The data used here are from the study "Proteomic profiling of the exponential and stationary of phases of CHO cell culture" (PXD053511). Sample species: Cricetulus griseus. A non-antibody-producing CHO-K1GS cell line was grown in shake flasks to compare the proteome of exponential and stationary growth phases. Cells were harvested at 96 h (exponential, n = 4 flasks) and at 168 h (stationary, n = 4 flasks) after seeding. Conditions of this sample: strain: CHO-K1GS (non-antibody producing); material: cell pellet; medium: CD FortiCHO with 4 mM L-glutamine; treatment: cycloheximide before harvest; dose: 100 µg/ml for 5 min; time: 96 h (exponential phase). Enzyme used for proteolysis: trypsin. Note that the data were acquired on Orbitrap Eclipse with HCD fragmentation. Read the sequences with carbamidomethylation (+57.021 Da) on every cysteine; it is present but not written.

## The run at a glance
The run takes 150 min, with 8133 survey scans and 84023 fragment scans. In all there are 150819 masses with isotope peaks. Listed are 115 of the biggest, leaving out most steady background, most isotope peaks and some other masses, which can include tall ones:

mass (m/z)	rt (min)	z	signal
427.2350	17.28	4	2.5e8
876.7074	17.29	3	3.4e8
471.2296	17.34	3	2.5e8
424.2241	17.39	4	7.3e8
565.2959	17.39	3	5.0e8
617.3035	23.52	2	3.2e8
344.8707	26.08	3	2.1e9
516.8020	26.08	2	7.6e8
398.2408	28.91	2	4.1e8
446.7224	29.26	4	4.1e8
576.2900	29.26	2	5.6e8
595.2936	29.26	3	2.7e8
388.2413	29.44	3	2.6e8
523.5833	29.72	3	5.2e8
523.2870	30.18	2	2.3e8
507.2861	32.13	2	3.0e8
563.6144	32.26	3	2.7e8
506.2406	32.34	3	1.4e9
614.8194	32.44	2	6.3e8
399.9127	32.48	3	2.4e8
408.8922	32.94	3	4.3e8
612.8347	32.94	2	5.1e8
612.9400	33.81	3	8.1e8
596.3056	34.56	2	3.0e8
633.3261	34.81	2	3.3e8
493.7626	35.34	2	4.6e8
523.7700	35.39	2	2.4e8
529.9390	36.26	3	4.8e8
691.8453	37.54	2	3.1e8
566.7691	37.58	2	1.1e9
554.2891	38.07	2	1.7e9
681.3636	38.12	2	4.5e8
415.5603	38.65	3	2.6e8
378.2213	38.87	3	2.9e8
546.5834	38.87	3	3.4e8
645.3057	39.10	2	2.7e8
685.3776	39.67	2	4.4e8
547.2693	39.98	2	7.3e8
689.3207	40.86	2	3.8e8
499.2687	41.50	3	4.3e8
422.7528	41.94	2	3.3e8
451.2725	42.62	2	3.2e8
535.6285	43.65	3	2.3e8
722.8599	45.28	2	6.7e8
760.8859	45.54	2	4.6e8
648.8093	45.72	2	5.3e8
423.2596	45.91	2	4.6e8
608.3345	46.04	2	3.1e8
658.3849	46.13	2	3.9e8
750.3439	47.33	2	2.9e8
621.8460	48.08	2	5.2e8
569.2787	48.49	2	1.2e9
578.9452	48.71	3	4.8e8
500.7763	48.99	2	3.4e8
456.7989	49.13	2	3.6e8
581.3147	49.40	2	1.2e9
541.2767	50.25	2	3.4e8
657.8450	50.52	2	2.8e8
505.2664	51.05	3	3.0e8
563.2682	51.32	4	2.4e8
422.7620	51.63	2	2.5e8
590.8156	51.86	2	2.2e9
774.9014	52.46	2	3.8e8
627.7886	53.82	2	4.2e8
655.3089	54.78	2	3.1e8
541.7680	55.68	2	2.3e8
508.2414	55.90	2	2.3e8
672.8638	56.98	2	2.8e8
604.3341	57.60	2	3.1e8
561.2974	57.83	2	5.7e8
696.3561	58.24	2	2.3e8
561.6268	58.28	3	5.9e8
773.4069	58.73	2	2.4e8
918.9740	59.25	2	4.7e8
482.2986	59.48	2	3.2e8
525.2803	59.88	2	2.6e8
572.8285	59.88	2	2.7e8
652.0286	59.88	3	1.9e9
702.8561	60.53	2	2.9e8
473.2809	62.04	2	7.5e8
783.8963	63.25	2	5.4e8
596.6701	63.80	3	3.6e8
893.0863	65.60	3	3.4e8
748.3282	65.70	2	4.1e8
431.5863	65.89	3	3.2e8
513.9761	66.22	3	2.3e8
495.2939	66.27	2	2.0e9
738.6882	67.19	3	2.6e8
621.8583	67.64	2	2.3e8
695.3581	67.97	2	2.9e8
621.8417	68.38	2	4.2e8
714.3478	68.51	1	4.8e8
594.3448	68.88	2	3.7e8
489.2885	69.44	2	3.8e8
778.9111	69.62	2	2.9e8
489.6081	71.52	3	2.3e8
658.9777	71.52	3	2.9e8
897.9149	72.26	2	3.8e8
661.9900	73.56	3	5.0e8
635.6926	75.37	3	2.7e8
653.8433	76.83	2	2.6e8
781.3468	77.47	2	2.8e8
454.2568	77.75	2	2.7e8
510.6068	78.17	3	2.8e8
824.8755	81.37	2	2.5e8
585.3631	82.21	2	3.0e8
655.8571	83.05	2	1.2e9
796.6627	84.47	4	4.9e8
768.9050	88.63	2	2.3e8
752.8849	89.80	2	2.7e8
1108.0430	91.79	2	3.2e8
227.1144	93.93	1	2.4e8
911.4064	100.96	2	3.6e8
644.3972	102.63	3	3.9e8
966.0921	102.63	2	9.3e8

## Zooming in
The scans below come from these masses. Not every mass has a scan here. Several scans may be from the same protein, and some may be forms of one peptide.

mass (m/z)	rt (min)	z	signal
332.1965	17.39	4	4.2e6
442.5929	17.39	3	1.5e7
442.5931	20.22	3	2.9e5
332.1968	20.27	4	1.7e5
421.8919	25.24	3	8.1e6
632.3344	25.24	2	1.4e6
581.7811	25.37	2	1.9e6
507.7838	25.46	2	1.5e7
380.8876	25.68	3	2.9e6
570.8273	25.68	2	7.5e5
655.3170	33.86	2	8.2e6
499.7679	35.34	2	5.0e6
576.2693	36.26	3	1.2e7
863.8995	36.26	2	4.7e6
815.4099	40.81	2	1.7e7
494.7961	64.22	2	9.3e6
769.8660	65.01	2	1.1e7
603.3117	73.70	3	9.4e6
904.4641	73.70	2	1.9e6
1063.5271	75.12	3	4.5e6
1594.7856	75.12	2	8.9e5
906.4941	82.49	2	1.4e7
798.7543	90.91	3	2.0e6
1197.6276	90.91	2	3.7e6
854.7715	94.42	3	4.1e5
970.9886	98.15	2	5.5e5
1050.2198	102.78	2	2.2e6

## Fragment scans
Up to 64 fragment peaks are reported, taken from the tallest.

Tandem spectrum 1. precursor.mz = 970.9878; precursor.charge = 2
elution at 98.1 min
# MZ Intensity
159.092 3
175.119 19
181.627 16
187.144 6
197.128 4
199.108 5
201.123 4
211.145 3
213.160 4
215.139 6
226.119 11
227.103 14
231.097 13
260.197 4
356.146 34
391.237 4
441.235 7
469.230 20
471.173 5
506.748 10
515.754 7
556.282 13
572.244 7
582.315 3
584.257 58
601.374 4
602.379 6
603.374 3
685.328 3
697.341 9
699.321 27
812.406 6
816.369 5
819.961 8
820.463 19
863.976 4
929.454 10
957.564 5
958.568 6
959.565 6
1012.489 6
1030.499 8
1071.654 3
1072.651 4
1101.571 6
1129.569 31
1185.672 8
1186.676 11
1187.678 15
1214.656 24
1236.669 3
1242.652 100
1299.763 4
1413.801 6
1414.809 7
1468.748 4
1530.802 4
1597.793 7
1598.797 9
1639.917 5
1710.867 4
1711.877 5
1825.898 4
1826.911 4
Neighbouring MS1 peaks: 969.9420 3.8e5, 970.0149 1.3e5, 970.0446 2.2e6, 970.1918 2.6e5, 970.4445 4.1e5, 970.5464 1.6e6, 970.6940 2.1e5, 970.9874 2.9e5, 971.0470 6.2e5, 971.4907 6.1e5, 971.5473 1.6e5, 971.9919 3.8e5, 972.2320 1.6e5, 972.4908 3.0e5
Fragment annotation:
231.097: y2
699.321: y6
812.406: y7
572.244: b5
685.328: b6
816.369: b7
929.454: b8
1030.499: b9
515.754: b9++
1129.569: b10
1242.652: b11
1468.748: b13
1597.793: b14
1710.867: b15
1825.898: b16
584.257: y5-H2O
1012.489: b9-H2O
506.748: b9-H2O++
556.282: b10-H2O++
1101.571: a10
1214.656: a11
187.144: int LT-CO
197.128: int LT-H2O
199.108: int PE-CO
201.123: int TV
211.145: int IP
213.160: int VI
215.139: int LT
227.103: int PE
356.146: int PEE
469.230: int IPEE
1598.797: b14 isotope
1711.877: b15 isotope
1826.911: b16 isotope
Rank 1: RGNEDIMLTVIPEEIDP (confidence 99%)
Protein: Serine protease HTRA1 (Htra1, A0A8C2MY60)

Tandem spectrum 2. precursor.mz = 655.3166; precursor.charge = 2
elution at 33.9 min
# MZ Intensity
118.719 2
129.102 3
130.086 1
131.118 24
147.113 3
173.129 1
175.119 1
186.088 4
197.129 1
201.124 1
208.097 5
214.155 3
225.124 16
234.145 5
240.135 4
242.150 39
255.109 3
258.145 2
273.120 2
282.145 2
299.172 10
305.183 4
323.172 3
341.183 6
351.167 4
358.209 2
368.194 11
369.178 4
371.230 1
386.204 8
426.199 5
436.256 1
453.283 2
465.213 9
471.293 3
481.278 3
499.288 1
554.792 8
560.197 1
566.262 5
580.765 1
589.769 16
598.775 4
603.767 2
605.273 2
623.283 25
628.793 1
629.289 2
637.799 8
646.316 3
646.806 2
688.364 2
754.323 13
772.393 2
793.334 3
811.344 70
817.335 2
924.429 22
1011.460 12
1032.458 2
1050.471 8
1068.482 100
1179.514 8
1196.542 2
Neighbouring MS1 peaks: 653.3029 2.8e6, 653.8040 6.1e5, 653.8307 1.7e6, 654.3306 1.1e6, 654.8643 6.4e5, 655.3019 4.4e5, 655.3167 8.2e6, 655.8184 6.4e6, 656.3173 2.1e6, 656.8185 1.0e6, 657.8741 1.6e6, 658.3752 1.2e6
Fragment annotation:
147.113: y1
234.145: y2
305.183: y3
465.213: y4
566.262: y5
623.283: y6
754.323: y7
811.344: y8
924.429: y9
1011.460: y10
1068.482: y11
1196.542: y12
598.775: y12++
242.150: b2
299.172: b3
386.204: b4
499.288: b5
129.102: y1-H2O
130.086: y1-NH3
605.273: y6-H2O
793.334: y8-H2O
1050.471: y11-H2O
1179.514: y12-NH3
589.769: y12-H2O++
225.124: b2-NH3
282.145: b3-NH3
368.194: b4-H2O
369.178: b4-NH3
481.278: b5-H2O
214.155: a2
358.209: a4
471.293: a5
646.316: parent-H2O++
646.806: parent-NH3++
173.129: int SI-CO
186.088: int QG
201.124: int SI
240.135: int GSI-H2O
255.109: int QGS-H2O
258.145: int GSI
273.120: int QGS
Rank 1: LQGSIGMGTCASK (confidence 99%)
Protein: Neuroblast differentiation-associated protein AHNAK isoform X20 (Ahnak, A0A9J7GVT0)

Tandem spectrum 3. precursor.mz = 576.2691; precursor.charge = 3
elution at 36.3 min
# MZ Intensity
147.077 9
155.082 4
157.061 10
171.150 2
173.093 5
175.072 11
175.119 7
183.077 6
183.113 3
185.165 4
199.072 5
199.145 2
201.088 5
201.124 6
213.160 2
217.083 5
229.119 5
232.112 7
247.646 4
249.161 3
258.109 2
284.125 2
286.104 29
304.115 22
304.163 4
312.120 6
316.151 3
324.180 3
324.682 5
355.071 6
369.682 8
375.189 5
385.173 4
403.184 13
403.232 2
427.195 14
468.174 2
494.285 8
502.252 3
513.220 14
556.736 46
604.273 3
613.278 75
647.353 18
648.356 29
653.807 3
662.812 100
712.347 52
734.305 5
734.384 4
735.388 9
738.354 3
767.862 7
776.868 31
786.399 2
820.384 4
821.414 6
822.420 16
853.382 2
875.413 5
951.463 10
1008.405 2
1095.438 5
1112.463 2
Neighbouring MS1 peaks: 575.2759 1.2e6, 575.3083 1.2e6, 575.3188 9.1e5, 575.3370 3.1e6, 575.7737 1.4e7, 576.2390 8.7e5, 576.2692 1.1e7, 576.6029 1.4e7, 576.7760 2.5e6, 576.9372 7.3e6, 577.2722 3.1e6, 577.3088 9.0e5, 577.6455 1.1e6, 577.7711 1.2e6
Fragment annotation:
175.119: y1
494.285: y3
247.646: y3++
738.354: y5
369.682: y5++
853.382: y6
427.195: y6++
513.220: y8++
1112.463: y9
556.736: y9++
613.278: y10++
662.812: y11++
712.347: y12++
776.868: y13++
820.384: y14++
175.072: b2
304.115: b3
403.184: b4
502.252: b5
1008.405: y8-NH3
1095.438: y9-NH3
604.273: y10-H2O++
653.807: y11-H2O++
767.862: y13-H2O++
157.061: b2-H2O
286.104: b3-H2O
385.173: b4-H2O
147.077: a2
375.189: a4
171.150: int VV-CO
183.113: int LS-H2O
185.165: int VL-CO
199.072: int SE-H2O
199.145: int VV
201.124: int LS
213.160: int VL
217.083: int SE
229.119: int EV
316.151: int SEV
Rank 1: SSEVVLSGDDEDYRR (confidence 99%)
Protein: Neuroblast differentiation-associated protein AHNAK isoform X20 (Ahnak, A0A9J7GVT0)

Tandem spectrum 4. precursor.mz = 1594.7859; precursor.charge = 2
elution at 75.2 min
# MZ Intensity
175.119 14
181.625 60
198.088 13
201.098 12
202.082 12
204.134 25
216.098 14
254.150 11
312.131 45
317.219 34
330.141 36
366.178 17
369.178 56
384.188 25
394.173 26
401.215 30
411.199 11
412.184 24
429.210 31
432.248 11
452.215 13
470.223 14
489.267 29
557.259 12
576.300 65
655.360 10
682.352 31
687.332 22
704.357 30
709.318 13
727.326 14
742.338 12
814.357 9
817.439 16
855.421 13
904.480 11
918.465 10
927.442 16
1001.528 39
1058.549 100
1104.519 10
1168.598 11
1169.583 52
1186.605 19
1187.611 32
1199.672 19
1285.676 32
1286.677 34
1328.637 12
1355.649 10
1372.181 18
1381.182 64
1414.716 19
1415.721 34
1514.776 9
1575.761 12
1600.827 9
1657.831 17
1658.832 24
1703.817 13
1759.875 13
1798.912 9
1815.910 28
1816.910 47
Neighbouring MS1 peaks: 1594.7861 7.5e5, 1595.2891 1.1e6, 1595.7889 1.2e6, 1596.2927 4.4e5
Fragment annotation:
204.134: y2
317.219: y3
432.248: y4
489.267: y5
576.300: y6
704.357: y7
817.439: y8
904.480: y9
1001.528: y10
1058.549: y11
1186.605: y12
1285.676: y13
1414.716: y14
1600.827: y16
1657.831: y17
1815.910: y19
202.082: b3
330.141: b4
429.210: b5
682.352: b8
687.332: y7-NH3
1168.598: y12-H2O
1169.583: y12-NH3
1372.181: y29-NH3++
312.131: b4-H2O
411.199: b5-H2O
412.184: b5-NH3
1355.649: b15-H2O
401.215: a5
198.088: int SQ-H2O
216.098: int SQ
254.150: int VPG
369.178: int PGVD
470.223: int PGVDT
557.259: int PGVDTS
1286.677: y13 isotope
1658.832: y17 isotope
1816.910: y19 isotope
Rank 1: GGSQVPGVDTSSTSLGTGSVEVQGPSLQSGDIGK (confidence 99%)
Protein: Neuroblast differentiation-associated protein AHNAK isoform X20 (Ahnak, A0A9J7GVT0)

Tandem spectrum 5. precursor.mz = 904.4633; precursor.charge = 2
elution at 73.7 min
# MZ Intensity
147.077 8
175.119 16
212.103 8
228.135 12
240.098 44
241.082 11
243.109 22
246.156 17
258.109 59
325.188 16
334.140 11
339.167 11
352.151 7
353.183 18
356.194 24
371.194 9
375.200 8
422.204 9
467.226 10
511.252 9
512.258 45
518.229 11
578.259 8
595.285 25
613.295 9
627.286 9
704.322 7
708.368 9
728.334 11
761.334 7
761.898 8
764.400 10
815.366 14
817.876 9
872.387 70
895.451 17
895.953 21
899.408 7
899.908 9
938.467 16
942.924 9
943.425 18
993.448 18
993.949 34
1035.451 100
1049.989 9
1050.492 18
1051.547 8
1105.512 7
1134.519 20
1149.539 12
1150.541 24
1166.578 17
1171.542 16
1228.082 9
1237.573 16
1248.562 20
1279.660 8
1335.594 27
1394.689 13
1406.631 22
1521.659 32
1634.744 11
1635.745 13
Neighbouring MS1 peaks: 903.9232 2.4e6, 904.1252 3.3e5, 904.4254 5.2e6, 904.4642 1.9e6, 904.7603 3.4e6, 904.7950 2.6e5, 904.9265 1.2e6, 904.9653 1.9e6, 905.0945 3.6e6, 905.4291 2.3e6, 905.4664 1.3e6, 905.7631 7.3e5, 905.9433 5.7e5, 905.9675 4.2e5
Fragment annotation:
764.400: y6
938.467: y8
1051.547: y9
1166.578: y10
1279.660: y11
1394.689: y12
761.898: y13++
511.252: b5-H2O
895.451: parent-H2O++
895.953: parent-NH3++
Rank 1: EGVKDIDISSPEFMIK (confidence 90%)
Protein: Neuroblast differentiation-associated protein AHNAK isoform X20 (Ahnak, A0A9J7GVT0)
Further peaks fit a co-eluting peptide: EQINQLTSYIDASNVYGSTDHEAR/3 at m/z 904.43, with y1 175.119, y2 246.156, b2 258.109, b3 371.194, y3 375.200, y4 512.258, b5 613.295, y5 627.286, y6 728.334, y7 815.366, y8 872.387, y9 1035.451, y10 1134.519, y11 1248.562, y12 1335.594, y13 1406.631, y14 1521.659, y15 1634.744

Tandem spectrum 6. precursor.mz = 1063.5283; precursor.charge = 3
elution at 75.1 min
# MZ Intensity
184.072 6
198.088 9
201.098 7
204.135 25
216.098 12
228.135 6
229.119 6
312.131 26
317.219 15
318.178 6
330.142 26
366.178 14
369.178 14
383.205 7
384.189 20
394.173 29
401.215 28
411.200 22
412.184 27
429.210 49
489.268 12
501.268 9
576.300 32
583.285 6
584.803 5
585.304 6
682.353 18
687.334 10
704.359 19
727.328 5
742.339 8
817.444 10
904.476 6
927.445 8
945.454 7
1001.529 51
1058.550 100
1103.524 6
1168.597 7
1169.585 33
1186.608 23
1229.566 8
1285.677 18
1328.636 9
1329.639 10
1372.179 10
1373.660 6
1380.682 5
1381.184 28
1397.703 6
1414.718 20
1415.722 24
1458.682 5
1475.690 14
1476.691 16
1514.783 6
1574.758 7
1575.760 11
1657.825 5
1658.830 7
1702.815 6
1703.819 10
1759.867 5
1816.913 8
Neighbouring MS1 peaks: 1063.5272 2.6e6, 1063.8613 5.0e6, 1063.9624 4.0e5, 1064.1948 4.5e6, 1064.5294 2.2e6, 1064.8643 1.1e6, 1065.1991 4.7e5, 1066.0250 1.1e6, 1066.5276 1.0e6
Same neutral mass as scan 4, at another charge and at about the same time. Shared peaks include scan 4's y7, y8, y9, y10, y11, y12, y13 and y14.
Fragment annotation:
204.135: y2
317.219: y3
489.268: y5
576.300: y6
704.359: y7
817.444: y8
904.476: y9
1001.529: y10
501.268: y10++
1058.550: y11
1186.608: y12
1285.677: y13
1414.718: y14
1380.682: y29++
330.142: b4
429.210: b5
583.285: b7
682.353: b8
1373.660: b15
687.334: y7-NH3
1168.597: y12-H2O
1169.585: y12-NH3
584.803: y12-H2O++
1397.703: y14-NH3
1372.179: y29-NH3++
184.072: b3-H2O
312.131: b4-H2O
411.200: b5-H2O
412.184: b5-NH3
401.215: a5
198.088: int SQ-H2O
216.098: int SQ
228.135: int QV
229.119: int VE
369.178: int PGVD
585.304: y12-H2O++ isotope
1415.722: y14 isotope
Rank 1: GGSQVPGVDTSSTSLGTGSVEVQGPSLQSGDIGK (confidence 99%)
Protein: Neuroblast differentiation-associated protein AHNAK isoform X20 (Ahnak, A0A9J7GVT0)

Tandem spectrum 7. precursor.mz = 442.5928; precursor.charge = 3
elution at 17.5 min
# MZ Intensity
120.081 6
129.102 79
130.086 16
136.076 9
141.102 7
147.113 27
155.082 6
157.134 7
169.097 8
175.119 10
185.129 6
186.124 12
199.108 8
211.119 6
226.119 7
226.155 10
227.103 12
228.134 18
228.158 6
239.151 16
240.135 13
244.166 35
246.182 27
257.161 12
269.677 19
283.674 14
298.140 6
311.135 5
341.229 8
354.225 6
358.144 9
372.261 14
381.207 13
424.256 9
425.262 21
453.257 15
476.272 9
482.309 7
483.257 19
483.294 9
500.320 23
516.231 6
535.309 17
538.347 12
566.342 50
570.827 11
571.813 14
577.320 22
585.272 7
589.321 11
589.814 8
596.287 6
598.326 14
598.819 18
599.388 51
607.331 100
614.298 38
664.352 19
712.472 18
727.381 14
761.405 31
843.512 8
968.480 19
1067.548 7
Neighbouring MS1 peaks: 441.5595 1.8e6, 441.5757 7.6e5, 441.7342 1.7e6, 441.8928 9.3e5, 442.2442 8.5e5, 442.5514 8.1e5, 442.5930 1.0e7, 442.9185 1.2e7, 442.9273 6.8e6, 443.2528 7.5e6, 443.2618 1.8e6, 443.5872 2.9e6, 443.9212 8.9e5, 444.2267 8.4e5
Fragment annotation:
147.113: y1
244.166: y2
372.261: y3
500.320: y4
599.388: y5
712.472: y6
843.512: y7
535.309: y9++
570.827: y10++
186.124: b2
257.161: b3
483.257: b5
614.298: b6
727.381: b7
129.102: y1-H2O
130.086: y1-NH3
226.155: y2-H2O
482.309: y4-H2O
483.294: y4-NH3
169.097: b2-NH3
239.151: b3-H2O
240.135: b3-NH3
120.081: b3-H2O++
596.287: b6-H2O
298.140: int APE
358.144: int PEM
Rank 1: GKAPEMIVQKPK (confidence 99%)
Protein: Neuroblast differentiation-associated protein AHNAK isoform X20 (Ahnak, A0A9J7GVT0)
Further peaks fit a co-eluting peptide: IARPQPSTTEVK/3 at m/z 442.92, with b2 185.129, y2 246.182, b3 341.229, y4 476.272, b5 566.342, y5 577.320, y6 664.352, y7 761.405

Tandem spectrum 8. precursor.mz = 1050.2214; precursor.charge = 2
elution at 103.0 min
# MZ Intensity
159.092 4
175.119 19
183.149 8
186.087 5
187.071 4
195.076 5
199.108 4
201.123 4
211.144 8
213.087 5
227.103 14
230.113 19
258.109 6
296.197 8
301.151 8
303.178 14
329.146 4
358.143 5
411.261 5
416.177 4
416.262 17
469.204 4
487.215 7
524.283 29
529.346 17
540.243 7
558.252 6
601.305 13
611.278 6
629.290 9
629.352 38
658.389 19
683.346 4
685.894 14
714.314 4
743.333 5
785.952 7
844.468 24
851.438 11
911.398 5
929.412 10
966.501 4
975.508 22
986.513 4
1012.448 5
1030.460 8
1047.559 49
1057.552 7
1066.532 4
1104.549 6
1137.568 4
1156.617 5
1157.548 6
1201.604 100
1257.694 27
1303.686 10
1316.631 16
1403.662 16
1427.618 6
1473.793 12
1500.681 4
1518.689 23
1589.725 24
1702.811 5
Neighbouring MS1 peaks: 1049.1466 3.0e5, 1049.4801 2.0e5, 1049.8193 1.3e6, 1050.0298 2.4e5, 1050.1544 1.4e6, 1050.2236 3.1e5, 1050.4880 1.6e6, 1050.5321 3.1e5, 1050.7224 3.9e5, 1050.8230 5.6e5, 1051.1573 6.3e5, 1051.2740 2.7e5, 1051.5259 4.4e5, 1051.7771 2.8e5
Fragment annotation: nothing assigned
Rank 1: no reliable match
Several fragments fit a peptide of similar m/z: TQAGEAAGGWTGQETLADSDPEMWELLQR/3 at m/z 1049.82, with y1 175.119, b2 230.113, b3 301.151, y2 303.178, y3 416.262, b5 487.215, y4 529.346, b6 558.252, b7 629.290, y5 658.389, b9 743.333, y6 844.468, b10 929.412, y7 975.508, b11 1030.460, y8 1104.549, y9 1201.604, y10 1316.631, y11 1403.662, y12 1518.689, y13 1589.725, y14 1702.811

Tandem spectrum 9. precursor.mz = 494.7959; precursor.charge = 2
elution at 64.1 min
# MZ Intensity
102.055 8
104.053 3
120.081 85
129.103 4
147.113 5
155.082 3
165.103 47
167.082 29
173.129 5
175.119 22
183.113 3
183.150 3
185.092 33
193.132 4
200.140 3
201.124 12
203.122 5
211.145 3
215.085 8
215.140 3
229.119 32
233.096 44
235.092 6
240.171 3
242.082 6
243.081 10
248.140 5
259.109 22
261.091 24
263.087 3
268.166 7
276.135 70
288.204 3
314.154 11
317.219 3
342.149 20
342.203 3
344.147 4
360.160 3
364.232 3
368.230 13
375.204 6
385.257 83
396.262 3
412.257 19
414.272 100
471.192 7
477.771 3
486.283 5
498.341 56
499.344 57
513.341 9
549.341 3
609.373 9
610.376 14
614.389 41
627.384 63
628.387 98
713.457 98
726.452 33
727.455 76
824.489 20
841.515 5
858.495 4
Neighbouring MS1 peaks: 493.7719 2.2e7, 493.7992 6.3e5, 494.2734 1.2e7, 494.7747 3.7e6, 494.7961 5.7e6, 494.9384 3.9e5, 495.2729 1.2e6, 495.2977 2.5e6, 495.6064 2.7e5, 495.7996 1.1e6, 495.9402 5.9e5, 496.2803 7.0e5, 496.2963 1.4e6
Fragment annotation:
147.113: y1
317.219: y3
414.272: y4
513.341: y5
614.389: y6
713.457: y7
841.515: y8
276.135: b2
375.204: b3
129.103: y1-H2O
396.262: y4-H2O
824.489: y8-NH3
412.257: y8-H2O++
259.109: b2-NH3
248.140: a2
486.283: parent-NH3++
268.166: int PGI
120.081: imm(F)
Rank 1: FQVTVPGIK (confidence 99%)
Protein: Neuroblast differentiation-associated protein AHNAK isoform X20 (Ahnak, A0A9J7GVT0)

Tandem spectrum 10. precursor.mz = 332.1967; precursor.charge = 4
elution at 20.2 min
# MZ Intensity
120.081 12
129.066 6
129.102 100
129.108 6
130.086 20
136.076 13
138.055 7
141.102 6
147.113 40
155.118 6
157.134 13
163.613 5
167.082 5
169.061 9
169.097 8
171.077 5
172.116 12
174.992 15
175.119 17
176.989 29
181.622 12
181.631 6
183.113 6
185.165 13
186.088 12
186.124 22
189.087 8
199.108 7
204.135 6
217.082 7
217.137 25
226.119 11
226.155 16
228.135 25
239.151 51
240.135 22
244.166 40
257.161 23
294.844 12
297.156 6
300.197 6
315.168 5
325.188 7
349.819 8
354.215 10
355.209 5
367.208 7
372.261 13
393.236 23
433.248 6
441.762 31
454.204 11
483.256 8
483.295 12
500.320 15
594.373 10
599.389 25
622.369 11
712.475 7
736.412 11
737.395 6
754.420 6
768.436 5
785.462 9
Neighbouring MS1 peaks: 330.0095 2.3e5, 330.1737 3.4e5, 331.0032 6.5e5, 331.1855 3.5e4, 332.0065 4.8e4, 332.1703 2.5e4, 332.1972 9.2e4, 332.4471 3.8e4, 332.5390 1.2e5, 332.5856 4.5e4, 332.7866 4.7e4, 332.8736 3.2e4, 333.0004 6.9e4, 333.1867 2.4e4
The same neutral mass as scan 7, in a different charge state, but 3 min later. Shared peaks include that scan's b3, b5, y1, y2, y3, y4, y5 and y6.
Fragment annotation:
147.113: y1
244.166: y2
372.261: y3
500.320: y4
599.389: y5
300.197: y5++
712.475: y6
186.124: b2
257.161: b3
354.215: b4
483.256: b5
129.102: y1-H2O
130.086: y1-NH3
226.155: y2-H2O
483.295: y4-NH3
169.097: b2-NH3
239.151: b3-H2O
240.135: b3-NH3
120.081: b3-H2O++
Rank 1: GKAPEMIVQKPK (confidence 99%)
Protein: Neuroblast differentiation-associated protein AHNAK isoform X20 (Ahnak, A0A9J7GVT0)

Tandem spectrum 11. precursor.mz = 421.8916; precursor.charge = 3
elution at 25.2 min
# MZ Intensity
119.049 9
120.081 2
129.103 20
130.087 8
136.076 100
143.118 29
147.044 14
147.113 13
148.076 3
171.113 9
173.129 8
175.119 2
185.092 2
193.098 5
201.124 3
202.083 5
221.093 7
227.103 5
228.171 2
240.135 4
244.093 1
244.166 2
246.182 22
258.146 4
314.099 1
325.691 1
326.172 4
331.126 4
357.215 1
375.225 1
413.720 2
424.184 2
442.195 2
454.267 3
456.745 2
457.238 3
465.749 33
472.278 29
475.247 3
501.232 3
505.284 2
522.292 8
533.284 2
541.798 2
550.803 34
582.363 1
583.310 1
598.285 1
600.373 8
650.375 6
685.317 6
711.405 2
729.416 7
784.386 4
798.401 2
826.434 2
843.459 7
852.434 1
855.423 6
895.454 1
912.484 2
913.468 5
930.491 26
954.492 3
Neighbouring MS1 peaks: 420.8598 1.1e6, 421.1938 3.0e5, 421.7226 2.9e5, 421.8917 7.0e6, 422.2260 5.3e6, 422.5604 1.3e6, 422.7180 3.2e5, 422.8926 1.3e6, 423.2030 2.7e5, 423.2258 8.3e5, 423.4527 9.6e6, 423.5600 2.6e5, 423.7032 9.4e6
Fragment annotation:
147.113: y1
246.182: y2
375.225: y3
472.278: y4
600.373: y5
729.416: y6
843.459: y7
930.491: y8
465.749: y8++
522.292: y9++
550.803: y10++
221.093: b2
129.103: y1-H2O
130.087: y1-NH3
228.171: y2-H2O
357.215: y3-H2O
454.267: y4-H2O
582.363: y5-H2O
711.405: y6-H2O
826.434: y7-NH3
413.720: y7-NH3++
912.484: y8-H2O
913.468: y8-NH3
456.745: y8-H2O++
457.238: y8-NH3++
541.798: y10-H2O++
501.232: b9-NH3++
193.098: a2
143.118: int GI-CO
171.113: int GI
173.129: int IS-CO
201.124: int IS
202.083: int SN
227.103: int PE
240.135: int EK-H2O
244.093: int NE
258.146: int EK
326.172: int PEV
331.126: int SNE
136.076: imm(Y)
Rank 1: YGISNEKPEVK (confidence 99%)
Protein: RNA polymerase II-associated factor 1 homolog (Paf1, A0A8C2MGR1)

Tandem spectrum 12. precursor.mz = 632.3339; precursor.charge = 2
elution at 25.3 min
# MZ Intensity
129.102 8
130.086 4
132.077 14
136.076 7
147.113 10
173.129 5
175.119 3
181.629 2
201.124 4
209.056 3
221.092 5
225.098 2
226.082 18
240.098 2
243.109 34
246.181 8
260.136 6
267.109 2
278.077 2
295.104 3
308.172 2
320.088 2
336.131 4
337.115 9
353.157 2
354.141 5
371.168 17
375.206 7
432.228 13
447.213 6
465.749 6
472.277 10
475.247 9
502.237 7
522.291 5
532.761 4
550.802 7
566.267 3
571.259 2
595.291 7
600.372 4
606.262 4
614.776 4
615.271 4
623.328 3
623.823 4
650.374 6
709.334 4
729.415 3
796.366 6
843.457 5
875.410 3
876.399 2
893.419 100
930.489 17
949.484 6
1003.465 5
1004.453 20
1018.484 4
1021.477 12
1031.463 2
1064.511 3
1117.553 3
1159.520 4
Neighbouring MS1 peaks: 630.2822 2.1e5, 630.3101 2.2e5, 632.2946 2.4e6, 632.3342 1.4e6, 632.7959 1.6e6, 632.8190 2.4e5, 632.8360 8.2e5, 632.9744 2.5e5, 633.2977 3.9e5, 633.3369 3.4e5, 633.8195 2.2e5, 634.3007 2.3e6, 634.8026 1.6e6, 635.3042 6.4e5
The same neutral mass as scan 11, in a different charge state and at about the same time. Recurring here: that scan's y4, y5, y6, y7, y8, y8++, y9++ and y10++.
Fragment annotation:
147.113: y1
246.181: y2
472.277: y4
600.372: y5
729.415: y6
843.457: y7
930.489: y8
465.749: y8++
522.291: y9++
550.802: y10++
221.092: b2
1018.484: b9
1117.553: b10
129.102: y1-H2O
130.086: y1-NH3
623.328: parent-H2O++
623.823: parent-NH3++
136.076: imm(Y)
Rank 1: YGISNEKPEVK (confidence 99%)
Protein: RNA polymerase II-associated factor 1 homolog (Paf1, A0A8C2MGR1)

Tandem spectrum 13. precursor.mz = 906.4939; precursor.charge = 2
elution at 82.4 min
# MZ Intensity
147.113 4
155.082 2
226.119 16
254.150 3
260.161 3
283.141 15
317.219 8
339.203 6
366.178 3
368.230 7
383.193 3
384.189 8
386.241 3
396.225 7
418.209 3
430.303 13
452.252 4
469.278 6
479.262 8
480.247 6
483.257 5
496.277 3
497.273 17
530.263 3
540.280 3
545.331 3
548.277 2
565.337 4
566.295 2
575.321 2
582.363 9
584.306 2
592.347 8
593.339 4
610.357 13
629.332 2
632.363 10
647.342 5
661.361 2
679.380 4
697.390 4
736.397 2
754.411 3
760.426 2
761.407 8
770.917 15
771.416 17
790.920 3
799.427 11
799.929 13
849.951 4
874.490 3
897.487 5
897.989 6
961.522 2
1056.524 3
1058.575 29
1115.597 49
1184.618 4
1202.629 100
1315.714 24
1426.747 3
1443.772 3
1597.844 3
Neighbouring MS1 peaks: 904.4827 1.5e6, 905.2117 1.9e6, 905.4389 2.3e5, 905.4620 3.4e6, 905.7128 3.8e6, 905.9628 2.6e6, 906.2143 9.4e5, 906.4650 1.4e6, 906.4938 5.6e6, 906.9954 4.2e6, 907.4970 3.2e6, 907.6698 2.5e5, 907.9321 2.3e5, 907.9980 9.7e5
Fragment annotation:
147.113: y1
317.219: y3
430.303: y4
545.331: y5
632.363: y6
761.407: y7
874.490: y8
961.522: y9
1058.575: y10
1115.597: y11
1202.629: y12
1315.714: y13
1443.772: y14
770.917: y15++
1597.844: y16
799.427: y16++
849.951: y17++
497.273: b5
610.357: b6
697.390: b7
754.411: b8
1184.618: y12-H2O
1426.747: y14-NH3
790.920: y16-NH3++
254.150: b3-H2O
479.262: b5-H2O
480.247: b5-NH3
592.347: b6-H2O
679.380: b7-H2O
736.397: b8-H2O
469.278: a5
582.363: a6
897.487: parent-H2O++
155.082: int GP
226.119: int PQ
283.141: int GPQ
339.203: int PQI
384.189: int TGPQ
396.225: int GPQI
483.257: int PQISG
771.416: y15++ isotope
799.929: y16++ isotope
897.989: parent-H2O++ isotope
Rank 1: LTGPQISGPSLESDLGLK (confidence 99%)
Protein: Neuroblast differentiation-associated protein AHNAK isoform X20 (Ahnak, A0A9J7GVT0)

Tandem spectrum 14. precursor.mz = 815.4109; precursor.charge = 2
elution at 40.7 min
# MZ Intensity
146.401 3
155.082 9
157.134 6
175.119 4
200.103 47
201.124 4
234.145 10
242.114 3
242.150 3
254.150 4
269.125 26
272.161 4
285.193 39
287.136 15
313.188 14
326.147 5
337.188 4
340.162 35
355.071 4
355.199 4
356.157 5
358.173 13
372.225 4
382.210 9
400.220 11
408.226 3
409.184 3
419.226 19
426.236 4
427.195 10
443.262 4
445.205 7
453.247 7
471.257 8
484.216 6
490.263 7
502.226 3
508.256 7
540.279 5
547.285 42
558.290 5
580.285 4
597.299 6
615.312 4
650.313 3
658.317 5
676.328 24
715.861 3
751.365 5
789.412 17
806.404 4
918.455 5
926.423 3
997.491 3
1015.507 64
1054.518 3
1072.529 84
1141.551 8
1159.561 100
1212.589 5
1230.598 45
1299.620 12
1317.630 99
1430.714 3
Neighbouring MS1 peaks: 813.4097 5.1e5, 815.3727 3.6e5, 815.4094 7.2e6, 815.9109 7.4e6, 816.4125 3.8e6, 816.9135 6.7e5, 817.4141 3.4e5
Fragment annotation:
234.145: y2
419.226: y4
490.263: y5
547.285: y6
676.328: y7
789.412: y8
918.455: y9
1015.507: y10
508.256: y10++
1072.529: y11
1159.561: y12
580.285: y12++
1230.598: y13
1317.630: y14
1430.714: y15
715.861: y15++
200.103: b3
313.188: b4
400.220: b5
471.257: b6
558.290: b7
615.312: b8
658.317: y7-H2O
997.491: y10-H2O
1054.518: y11-H2O
1141.551: y12-H2O
1212.589: y13-H2O
1299.620: y14-H2O
650.313: y14-H2O++
382.210: b5-H2O
453.247: b6-H2O
540.279: b7-H2O
597.299: b8-H2O
285.193: a4
372.225: a5
443.262: a6
806.404: parent-H2O++
155.082: int GP
201.124: int IS
242.114: int SGP
242.150: int GAI
254.150: int AIS-H2O
272.161: int AIS
Rank 1: AGAISASGPELEGAGQSK (confidence 99%)
Protein: Neuroblast differentiation-associated protein AHNAK isoform X20 (Ahnak, A0A9J7GVT0)

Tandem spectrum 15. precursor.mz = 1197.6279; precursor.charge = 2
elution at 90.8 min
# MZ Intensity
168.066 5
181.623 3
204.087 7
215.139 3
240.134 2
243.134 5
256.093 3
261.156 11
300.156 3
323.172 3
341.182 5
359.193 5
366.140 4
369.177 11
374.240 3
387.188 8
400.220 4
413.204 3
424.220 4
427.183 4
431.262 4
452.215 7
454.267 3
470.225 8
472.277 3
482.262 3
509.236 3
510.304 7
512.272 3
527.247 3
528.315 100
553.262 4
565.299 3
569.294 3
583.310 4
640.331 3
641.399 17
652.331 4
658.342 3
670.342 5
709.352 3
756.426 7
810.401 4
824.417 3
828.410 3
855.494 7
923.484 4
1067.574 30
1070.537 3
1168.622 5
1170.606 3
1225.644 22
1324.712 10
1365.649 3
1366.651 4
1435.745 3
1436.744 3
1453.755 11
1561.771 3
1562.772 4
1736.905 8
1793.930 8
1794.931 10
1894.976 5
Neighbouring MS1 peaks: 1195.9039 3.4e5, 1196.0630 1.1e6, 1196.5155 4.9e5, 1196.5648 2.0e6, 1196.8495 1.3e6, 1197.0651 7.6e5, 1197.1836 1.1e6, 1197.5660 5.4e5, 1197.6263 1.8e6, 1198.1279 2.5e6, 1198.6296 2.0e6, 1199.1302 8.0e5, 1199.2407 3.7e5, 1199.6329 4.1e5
Fragment annotation:
261.156: y3
374.240: y4
431.262: y5
528.315: y6
641.399: y7
756.426: y8
855.494: y9
1067.574: y11
1168.622: y12
1225.644: y13
1324.712: y14
1453.755: y15
1736.905: y18
1793.930: y19
1894.976: y20
243.134: b2
300.156: b3
387.188: b4
658.342: b7
1070.537: b11
1435.745: y15-H2O
369.177: b4-H2O
482.262: b5-H2O
583.310: b6-H2O
640.331: b7-H2O
824.417: b9-H2O
923.484: b10-H2O
215.139: a2
359.193: a4
341.182: int GPSV
413.204: int PSVE
427.183: int PDVD
512.272: int PSVEV
569.294: int PSVEVG
1436.744: y15-H2O isotope
1794.931: y19 isotope
Rank 1: IEGSITGPSVEVGTPDVDIPGLGGK (confidence 99%)
Protein: Neuroblast differentiation-associated protein AHNAK isoform X20 (Ahnak, A0A9J7GVT0)

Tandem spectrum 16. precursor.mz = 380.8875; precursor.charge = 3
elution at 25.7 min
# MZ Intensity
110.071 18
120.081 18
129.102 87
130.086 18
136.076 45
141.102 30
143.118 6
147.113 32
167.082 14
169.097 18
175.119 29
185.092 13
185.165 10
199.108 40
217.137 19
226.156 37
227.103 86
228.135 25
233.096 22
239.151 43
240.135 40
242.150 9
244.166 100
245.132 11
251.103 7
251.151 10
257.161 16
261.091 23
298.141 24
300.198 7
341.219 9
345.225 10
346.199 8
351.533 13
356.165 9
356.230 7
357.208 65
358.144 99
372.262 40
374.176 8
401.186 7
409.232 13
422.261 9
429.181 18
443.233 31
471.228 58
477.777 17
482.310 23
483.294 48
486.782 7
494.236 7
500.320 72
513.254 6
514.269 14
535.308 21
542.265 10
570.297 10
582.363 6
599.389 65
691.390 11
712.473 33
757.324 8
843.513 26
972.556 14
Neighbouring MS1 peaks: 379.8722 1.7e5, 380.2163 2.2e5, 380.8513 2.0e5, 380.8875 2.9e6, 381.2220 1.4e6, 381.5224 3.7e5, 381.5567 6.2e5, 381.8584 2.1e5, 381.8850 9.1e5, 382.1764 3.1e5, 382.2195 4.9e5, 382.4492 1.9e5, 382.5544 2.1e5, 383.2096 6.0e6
Compared with scan 7, the neutral mass is about 185.12 Da lighter. Recurring here: that scan's y1, y2, y3, y4, y5, y6, y7 and y9++. Moved by the same mass: that scan's b5 to 298.141 (b3 here), b6 to 429.181 (b4 here), b7 to 542.265 (b5 here).
Fragment annotation:
147.113: y1
244.166: y2
372.262: y3
500.320: y4
599.389: y5
300.198: y5++
712.473: y6
843.513: y7
422.261: y7++
972.556: y8
486.782: y8++
535.308: y9++
357.208: y9+++
169.097: b2
298.141: b3
429.181: b4
542.265: b5
129.102: y1-H2O
130.086: y1-NH3
226.156: y2-H2O
482.310: y4-H2O
483.294: y4-NH3
242.150: y4-NH3++
582.363: y5-NH3
477.777: y8-H2O++
141.102: a2
401.186: a4
514.269: a5
341.219: int IVQ
356.165: int EMI-H2O
356.230: int VQK
358.144: int PEM
374.176: int EMI
471.228: int PEMI
570.297: int PEMIV
Rank 1: APEMIVQKPK (confidence 99%)
Protein: Neuroblast differentiation-associated protein AHNAK isoform X20 (Ahnak, A0A9J7GVT0)

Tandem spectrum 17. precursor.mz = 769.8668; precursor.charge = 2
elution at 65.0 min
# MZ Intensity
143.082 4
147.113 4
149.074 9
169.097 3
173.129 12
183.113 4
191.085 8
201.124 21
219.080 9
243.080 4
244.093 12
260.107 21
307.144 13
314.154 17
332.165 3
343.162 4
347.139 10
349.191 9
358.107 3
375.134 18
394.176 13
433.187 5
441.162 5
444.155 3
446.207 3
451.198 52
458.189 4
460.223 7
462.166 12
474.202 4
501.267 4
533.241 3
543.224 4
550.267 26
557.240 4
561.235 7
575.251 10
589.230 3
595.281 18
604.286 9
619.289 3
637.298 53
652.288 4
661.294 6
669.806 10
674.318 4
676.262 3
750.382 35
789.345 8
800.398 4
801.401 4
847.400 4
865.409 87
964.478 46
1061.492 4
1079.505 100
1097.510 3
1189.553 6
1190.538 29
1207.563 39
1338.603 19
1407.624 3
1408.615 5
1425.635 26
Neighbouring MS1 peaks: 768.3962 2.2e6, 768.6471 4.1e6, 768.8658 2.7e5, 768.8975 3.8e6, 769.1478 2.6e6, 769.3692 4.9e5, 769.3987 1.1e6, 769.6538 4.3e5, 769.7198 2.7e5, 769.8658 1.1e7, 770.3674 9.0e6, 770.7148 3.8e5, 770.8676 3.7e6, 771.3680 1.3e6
Fragment annotation:
147.113: y1
307.144: y2
394.176: y3
451.198: y4
550.267: y5
637.298: y6
750.382: y7
865.409: y8
964.478: y9
1079.505: y10
1207.563: y11
604.286: y11++
1338.603: y12
669.806: y12++
1425.635: y13
201.124: b2
332.165: b3
460.223: b4
575.251: b5
674.318: b6
789.345: b7
433.187: y4-H2O
533.241: y5-NH3
619.289: y6-H2O
847.400: y8-H2O
1061.492: y10-H2O
1189.553: y11-H2O
1190.538: y11-NH3
595.281: y11-H2O++
661.294: y12-NH3++
1407.624: y13-H2O
1408.615: y13-NH3
183.113: b2-H2O
314.154: b3-H2O
557.240: b5-H2O
173.129: a2
191.085: int SM-CO
219.080: int SM
244.093: int QD
260.107: int MQ
343.162: int QDV
347.139: int SMQ
375.134: int MQD
458.189: int QDVD
462.166: int SMQD
474.202: int MQDV
Rank 1: ISMQDVDLSVGSCK (confidence 99%)
Protein: Neuroblast differentiation-associated protein AHNAK isoform X20 (Ahnak, A0A9J7GVT0)

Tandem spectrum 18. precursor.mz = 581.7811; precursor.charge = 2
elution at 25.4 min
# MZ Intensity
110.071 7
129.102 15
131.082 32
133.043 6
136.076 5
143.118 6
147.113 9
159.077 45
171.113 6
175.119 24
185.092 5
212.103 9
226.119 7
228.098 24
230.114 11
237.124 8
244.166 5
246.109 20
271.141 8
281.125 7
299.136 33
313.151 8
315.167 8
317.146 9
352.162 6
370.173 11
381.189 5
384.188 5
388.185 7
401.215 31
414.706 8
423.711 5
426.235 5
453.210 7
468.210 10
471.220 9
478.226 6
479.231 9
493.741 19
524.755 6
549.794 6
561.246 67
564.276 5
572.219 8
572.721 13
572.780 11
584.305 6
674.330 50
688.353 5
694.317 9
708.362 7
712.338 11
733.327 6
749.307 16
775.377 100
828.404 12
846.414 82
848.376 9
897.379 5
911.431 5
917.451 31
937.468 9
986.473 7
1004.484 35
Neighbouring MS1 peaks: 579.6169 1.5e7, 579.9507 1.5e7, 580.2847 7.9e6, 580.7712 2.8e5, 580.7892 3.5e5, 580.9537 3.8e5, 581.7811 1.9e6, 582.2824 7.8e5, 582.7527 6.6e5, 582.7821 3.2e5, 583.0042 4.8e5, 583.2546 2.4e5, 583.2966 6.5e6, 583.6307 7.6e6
Fragment annotation:
175.119: y1
401.215: y3
561.246: y4
674.330: y5
775.377: y6
846.414: y7
423.711: y7++
917.451: y8
1004.484: y9
159.077: b2
246.109: b3
317.146: b4
388.185: b5
384.188: y3-NH3
828.404: y7-H2O
414.706: y7-H2O++
986.473: y9-H2O
493.741: y9-H2O++
228.098: b3-H2O
299.136: b4-H2O
370.173: b5-H2O
471.220: b6-H2O
584.305: b7-H2O
131.082: a2
572.780: parent-H2O++
212.103: int ASA-H2O
230.114: int ASA
133.043: imm(C(cam))
Rank 1: SASAATICPER (confidence 99%)
Protein: Serine protease HTRA1 (Htra1, A0A8C2MY60)

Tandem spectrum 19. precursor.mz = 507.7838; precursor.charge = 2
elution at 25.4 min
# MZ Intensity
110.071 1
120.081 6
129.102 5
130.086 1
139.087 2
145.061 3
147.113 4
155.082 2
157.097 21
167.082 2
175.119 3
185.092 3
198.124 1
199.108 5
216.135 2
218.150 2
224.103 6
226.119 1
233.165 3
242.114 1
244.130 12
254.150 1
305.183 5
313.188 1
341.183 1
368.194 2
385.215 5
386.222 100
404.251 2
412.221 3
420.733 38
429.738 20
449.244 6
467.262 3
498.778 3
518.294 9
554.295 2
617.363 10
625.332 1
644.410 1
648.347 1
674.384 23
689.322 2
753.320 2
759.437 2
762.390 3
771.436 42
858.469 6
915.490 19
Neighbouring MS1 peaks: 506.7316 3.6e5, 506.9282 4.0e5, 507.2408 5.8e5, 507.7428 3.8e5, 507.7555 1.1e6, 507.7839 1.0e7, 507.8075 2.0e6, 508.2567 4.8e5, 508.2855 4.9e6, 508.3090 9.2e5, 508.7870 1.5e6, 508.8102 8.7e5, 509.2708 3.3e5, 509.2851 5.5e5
Fragment annotation:
147.113: y1
218.150: y2
305.183: y3
404.251: y4
518.294: y5
617.363: y6
674.384: y7
771.436: y8
386.222: y8++
858.469: y9
429.738: y9++
915.490: y10
157.097: b2
244.130: b3
341.183: b4
130.086: y1-NH3
420.733: y9-H2O++
449.244: y10-H2O++
139.087: b2-H2O
226.119: b3-H2O
129.102: a2
216.135: a3
313.188: a4
498.778: parent-H2O++
145.061: int GS
155.082: int PG
167.082: int SP-H2O
185.092: int SP
224.103: int GSP-H2O
242.114: int GSP
254.150: int PGV
368.194: int PGVN
467.262: int PGVNV
554.295: int PGVNVS
Rank 1: VGSPGVNVSAK (confidence 99%)
Protein: Neuroblast differentiation-associated protein AHNAK isoform X20 (Ahnak, A0A9J7GVT0)

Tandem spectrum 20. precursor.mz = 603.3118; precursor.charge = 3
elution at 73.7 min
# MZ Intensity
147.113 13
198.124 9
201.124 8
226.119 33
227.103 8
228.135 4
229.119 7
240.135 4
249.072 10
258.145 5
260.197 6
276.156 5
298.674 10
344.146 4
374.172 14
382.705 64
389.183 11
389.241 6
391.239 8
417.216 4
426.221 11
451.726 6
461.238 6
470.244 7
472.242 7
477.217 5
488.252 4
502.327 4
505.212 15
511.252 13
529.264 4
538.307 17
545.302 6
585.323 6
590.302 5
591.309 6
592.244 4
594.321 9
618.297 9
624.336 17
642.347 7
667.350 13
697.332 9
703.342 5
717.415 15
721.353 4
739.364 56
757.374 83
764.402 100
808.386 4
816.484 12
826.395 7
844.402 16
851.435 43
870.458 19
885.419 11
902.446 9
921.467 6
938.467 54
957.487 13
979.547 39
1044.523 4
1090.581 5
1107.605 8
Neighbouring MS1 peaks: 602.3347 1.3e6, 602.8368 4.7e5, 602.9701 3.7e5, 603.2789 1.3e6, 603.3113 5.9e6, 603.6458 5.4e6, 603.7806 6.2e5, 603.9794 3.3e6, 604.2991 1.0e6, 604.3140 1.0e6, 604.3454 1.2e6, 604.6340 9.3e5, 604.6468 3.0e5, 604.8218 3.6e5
Fragment annotation:
147.113: y1
260.197: y2
391.239: y3
538.307: y4
667.350: y5
764.402: y6
382.705: y6++
851.435: y7
426.221: y7++
938.467: y8
529.264: b5
642.347: b6
757.374: b7
870.458: b8
957.487: b9
1044.523: b10
417.216: y7-H2O++
511.252: b5-H2O
624.336: b6-H2O
739.364: b7-H2O
470.244: b9-H2O++
258.145: a3
201.124: int IS
227.103: int PE
229.119: int DI
344.146: int DID
374.172: int PEF
472.242: int KDID
505.212: int PEFM
618.297: int PEFMI
Rank 1: EGVKDIDISSPEFMIK (confidence 99%)
Protein: Neuroblast differentiation-associated protein AHNAK isoform X20 (Ahnak, A0A9J7GVT0)

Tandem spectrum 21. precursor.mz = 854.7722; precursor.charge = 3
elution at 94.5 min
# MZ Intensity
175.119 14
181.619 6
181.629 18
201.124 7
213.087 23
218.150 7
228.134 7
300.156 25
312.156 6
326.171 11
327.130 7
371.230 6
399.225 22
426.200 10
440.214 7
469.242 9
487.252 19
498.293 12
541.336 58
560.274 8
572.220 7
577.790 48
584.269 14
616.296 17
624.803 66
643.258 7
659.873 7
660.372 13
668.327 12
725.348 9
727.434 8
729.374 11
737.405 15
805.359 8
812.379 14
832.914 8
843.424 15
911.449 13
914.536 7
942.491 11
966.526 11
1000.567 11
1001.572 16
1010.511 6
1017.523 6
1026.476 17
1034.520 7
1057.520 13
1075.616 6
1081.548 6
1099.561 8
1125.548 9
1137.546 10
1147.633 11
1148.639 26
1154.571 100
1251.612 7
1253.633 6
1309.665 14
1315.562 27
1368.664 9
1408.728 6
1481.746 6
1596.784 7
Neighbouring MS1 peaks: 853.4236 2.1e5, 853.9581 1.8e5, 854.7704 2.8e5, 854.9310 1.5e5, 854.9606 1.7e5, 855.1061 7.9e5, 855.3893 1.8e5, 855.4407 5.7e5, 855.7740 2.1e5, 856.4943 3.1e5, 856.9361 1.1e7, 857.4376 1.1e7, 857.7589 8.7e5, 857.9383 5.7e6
Fragment annotation:
218.150: y2
487.252: y5
616.296: y6
729.374: y7
843.424: y8
942.491: y9
1057.520: y10
1154.571: y11
577.790: y11++
1253.633: y12
1368.664: y13
1481.746: y14
1596.784: y15
300.156: b3
399.225: b4
498.293: b5
966.526: b10
1081.548: b11
1309.665: b13
1408.728: b14
201.124: y2-NH3
469.242: y5-H2O
1137.546: y11-NH3
371.230: a4
213.087: int PD
228.134: int QV
312.156: int DVP
426.200: int PDVN
440.214: int PQVD
668.327: int PQVDID
Rank 1: ADIVVSGPQVDIDVPDVNIEGPDAK (confidence 99%)
Protein: a variant or close relative of Neuroblast differentiation-associated protein AHNAK isoform X20 (Ahnak, A0A9J7GVT0)
Further peaks fit a co-eluting peptide: FSPDIFSSVSVPPSLK/2 at m/z 853.96, with y5 541.336, b5 560.274, y7 727.434, y10 1000.567, y11 1147.633

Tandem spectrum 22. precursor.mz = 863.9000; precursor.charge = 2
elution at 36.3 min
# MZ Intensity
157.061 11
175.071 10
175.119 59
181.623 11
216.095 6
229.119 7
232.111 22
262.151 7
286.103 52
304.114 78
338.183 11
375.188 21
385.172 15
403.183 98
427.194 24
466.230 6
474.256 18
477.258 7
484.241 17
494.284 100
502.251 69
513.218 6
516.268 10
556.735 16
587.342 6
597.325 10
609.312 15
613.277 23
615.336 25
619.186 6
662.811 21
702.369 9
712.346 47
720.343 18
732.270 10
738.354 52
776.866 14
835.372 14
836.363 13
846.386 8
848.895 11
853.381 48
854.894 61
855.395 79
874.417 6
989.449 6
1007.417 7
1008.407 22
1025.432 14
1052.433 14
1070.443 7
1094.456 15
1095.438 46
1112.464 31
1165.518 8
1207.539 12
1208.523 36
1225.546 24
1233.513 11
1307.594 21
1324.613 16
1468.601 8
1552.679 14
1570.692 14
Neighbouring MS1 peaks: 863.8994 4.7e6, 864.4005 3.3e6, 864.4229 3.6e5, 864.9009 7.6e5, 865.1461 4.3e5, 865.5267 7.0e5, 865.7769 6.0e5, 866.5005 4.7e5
Same neutral mass as scan 3, at another charge and at about the same time. Recurring here: that scan's y6, y8++, y9, y9++, y10++, y11++, y12++ and y13++.
Fragment annotation:
175.119: y1
494.284: y3
609.312: y4
738.354: y5
853.381: y6
1025.432: y8
513.218: y8++
1112.464: y9
556.735: y9++
1225.546: y10
613.277: y10++
1324.613: y11
662.811: y11++
712.346: y12++
776.866: y13++
175.071: b2
304.114: b3
403.183: b4
502.251: b5
615.336: b6
702.369: b7
874.417: b9
989.449: b10
1233.513: b12
1552.679: b14
477.258: y3-NH3
720.343: y5-H2O
835.372: y6-H2O
836.363: y6-NH3
1007.417: y8-H2O
1008.407: y8-NH3
1094.456: y9-H2O
1095.438: y9-NH3
1207.539: y10-H2O
1208.523: y10-NH3
1307.594: y11-NH3
157.061: b2-H2O
286.103: b3-H2O
385.172: b4-H2O
484.241: b5-H2O
597.325: b6-H2O
375.188: a4
474.256: a5
587.342: a6
854.894: parent-H2O++
229.119: int EV
855.395: parent-H2O++ isotope
Rank 1: SSEVVLSGDDEDYRR (confidence 99%)
Protein: Neuroblast differentiation-associated protein AHNAK isoform X20 (Ahnak, A0A9J7GVT0)

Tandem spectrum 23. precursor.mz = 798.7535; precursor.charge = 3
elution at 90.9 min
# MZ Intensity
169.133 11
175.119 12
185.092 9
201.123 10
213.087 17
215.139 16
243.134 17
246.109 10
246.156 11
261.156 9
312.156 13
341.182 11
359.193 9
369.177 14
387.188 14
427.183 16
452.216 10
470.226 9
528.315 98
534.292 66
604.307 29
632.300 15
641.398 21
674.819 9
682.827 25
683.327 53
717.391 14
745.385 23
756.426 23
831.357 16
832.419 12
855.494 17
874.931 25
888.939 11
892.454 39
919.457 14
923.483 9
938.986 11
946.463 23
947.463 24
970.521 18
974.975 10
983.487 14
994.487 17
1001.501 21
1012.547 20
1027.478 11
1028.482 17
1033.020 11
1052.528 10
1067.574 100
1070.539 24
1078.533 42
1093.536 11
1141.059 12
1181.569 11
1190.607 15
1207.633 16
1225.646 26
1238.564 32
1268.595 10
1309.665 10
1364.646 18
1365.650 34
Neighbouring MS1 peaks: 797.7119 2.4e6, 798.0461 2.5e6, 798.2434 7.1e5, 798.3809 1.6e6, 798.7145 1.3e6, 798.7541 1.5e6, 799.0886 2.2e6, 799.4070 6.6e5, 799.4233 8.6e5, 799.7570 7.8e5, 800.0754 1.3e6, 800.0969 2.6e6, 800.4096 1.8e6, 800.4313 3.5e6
Same neutral mass as scan 15, in a different charge state and at about the same time. The peaks in common include scan 15's b11, y3, y6, y7, y8, y9, y11 and y13.
Fragment annotation:
261.156: y3
528.315: y6
641.398: y7
756.426: y8
855.494: y9
970.521: y10
1067.574: y11
534.292: y11++
1225.646: y13
243.134: b2
387.188: b4
1070.539: b11
1207.633: y13-H2O
938.986: y20-H2O++
369.177: b4-H2O
923.483: b10-H2O
1052.528: b11-H2O
1309.665: b14-H2O
215.139: a2
359.193: a4
185.092: int PS
201.123: int SI
213.087: int PD
312.156: int PDV
341.182: int GPSV
427.183: int PDVD
Rank 1: IEGSITGPSVEVGTPDVDIPGLGGK (confidence 99%)
Protein: Neuroblast differentiation-associated protein AHNAK isoform X20 (Ahnak, A0A9J7GVT0)
Further peaks fit a co-eluting peptide: ESGPTLDMPVPSSFNDITQEAR/3 at m/z 797.71, with y1 175.119, y2 246.156, y5 604.307, y6 717.391, b8 831.357, y7 832.419, y8 946.463, b10 1027.478, y9 1093.536, y12 1364.646

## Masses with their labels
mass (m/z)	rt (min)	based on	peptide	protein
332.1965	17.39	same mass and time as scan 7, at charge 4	GKAPEMIVQKPK	Ahnak
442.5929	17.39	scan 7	GKAPEMIVQKPK	Ahnak
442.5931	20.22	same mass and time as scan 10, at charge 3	GKAPEMIVQKPK	Ahnak
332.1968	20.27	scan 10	GKAPEMIVQKPK	Ahnak
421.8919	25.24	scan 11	YGISNEKPEVK	Paf1
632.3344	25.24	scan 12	YGISNEKPEVK	Paf1
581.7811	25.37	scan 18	SASAATICPER	Htra1
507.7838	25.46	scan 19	VGSPGVNVSAK	Ahnak
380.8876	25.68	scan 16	APEMIVQKPK	Ahnak
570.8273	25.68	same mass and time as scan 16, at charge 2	APEMIVQKPK	Ahnak
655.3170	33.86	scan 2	LQGSIGMGTCASK	Ahnak
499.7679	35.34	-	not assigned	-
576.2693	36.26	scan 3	SSEVVLSGDDEDYRR	Ahnak
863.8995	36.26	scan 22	SSEVVLSGDDEDYRR	Ahnak
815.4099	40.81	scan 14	AGAISASGPELEGAGQSK	Ahnak
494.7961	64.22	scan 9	FQVTVPGIK	Ahnak
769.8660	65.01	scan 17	ISMQDVDLSVGSCK	Ahnak
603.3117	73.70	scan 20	EGVKDIDISSPEFMIK	Ahnak
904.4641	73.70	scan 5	EGVKDIDISSPEFMIK	Ahnak
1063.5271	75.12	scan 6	GGSQVPGVDTSSTSLGTGSVEVQGPSLQSGDIGK	Ahnak
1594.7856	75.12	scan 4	GGSQVPGVDTSSTSLGTGSVEVQGPSLQSGDIGK	Ahnak
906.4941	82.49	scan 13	LTGPQISGPSLESDLGLK	Ahnak
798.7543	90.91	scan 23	IEGSITGPSVEVGTPDVDIPGLGGK	Ahnak
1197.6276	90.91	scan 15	IEGSITGPSVEVGTPDVDIPGLGGK	Ahnak
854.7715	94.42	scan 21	ADIVVSGPQVDIDVPDVNIEGPDAK	a variant or close relative of Ahnak
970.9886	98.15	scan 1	RGNEDIMLTVIPEEIDP	Htra1
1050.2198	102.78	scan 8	not assigned	-

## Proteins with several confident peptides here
- Scans 1 and 18: 2 peptides of Serine protease HTRA1 (Htra1, A0A8C2MY60). These scans cover residues 30-40 and 464-480 of its 480 residues.
- Scans 2, 3, 4, 5, 6, 7, 9, 10, 13, 14, 15, 16, 17, 19, 20, 21, 22 and 23: 13 peptides of Neuroblast differentiation-associated protein AHNAK isoform X20 (Ahnak, A0A9J7GVT0) or of its close relatives.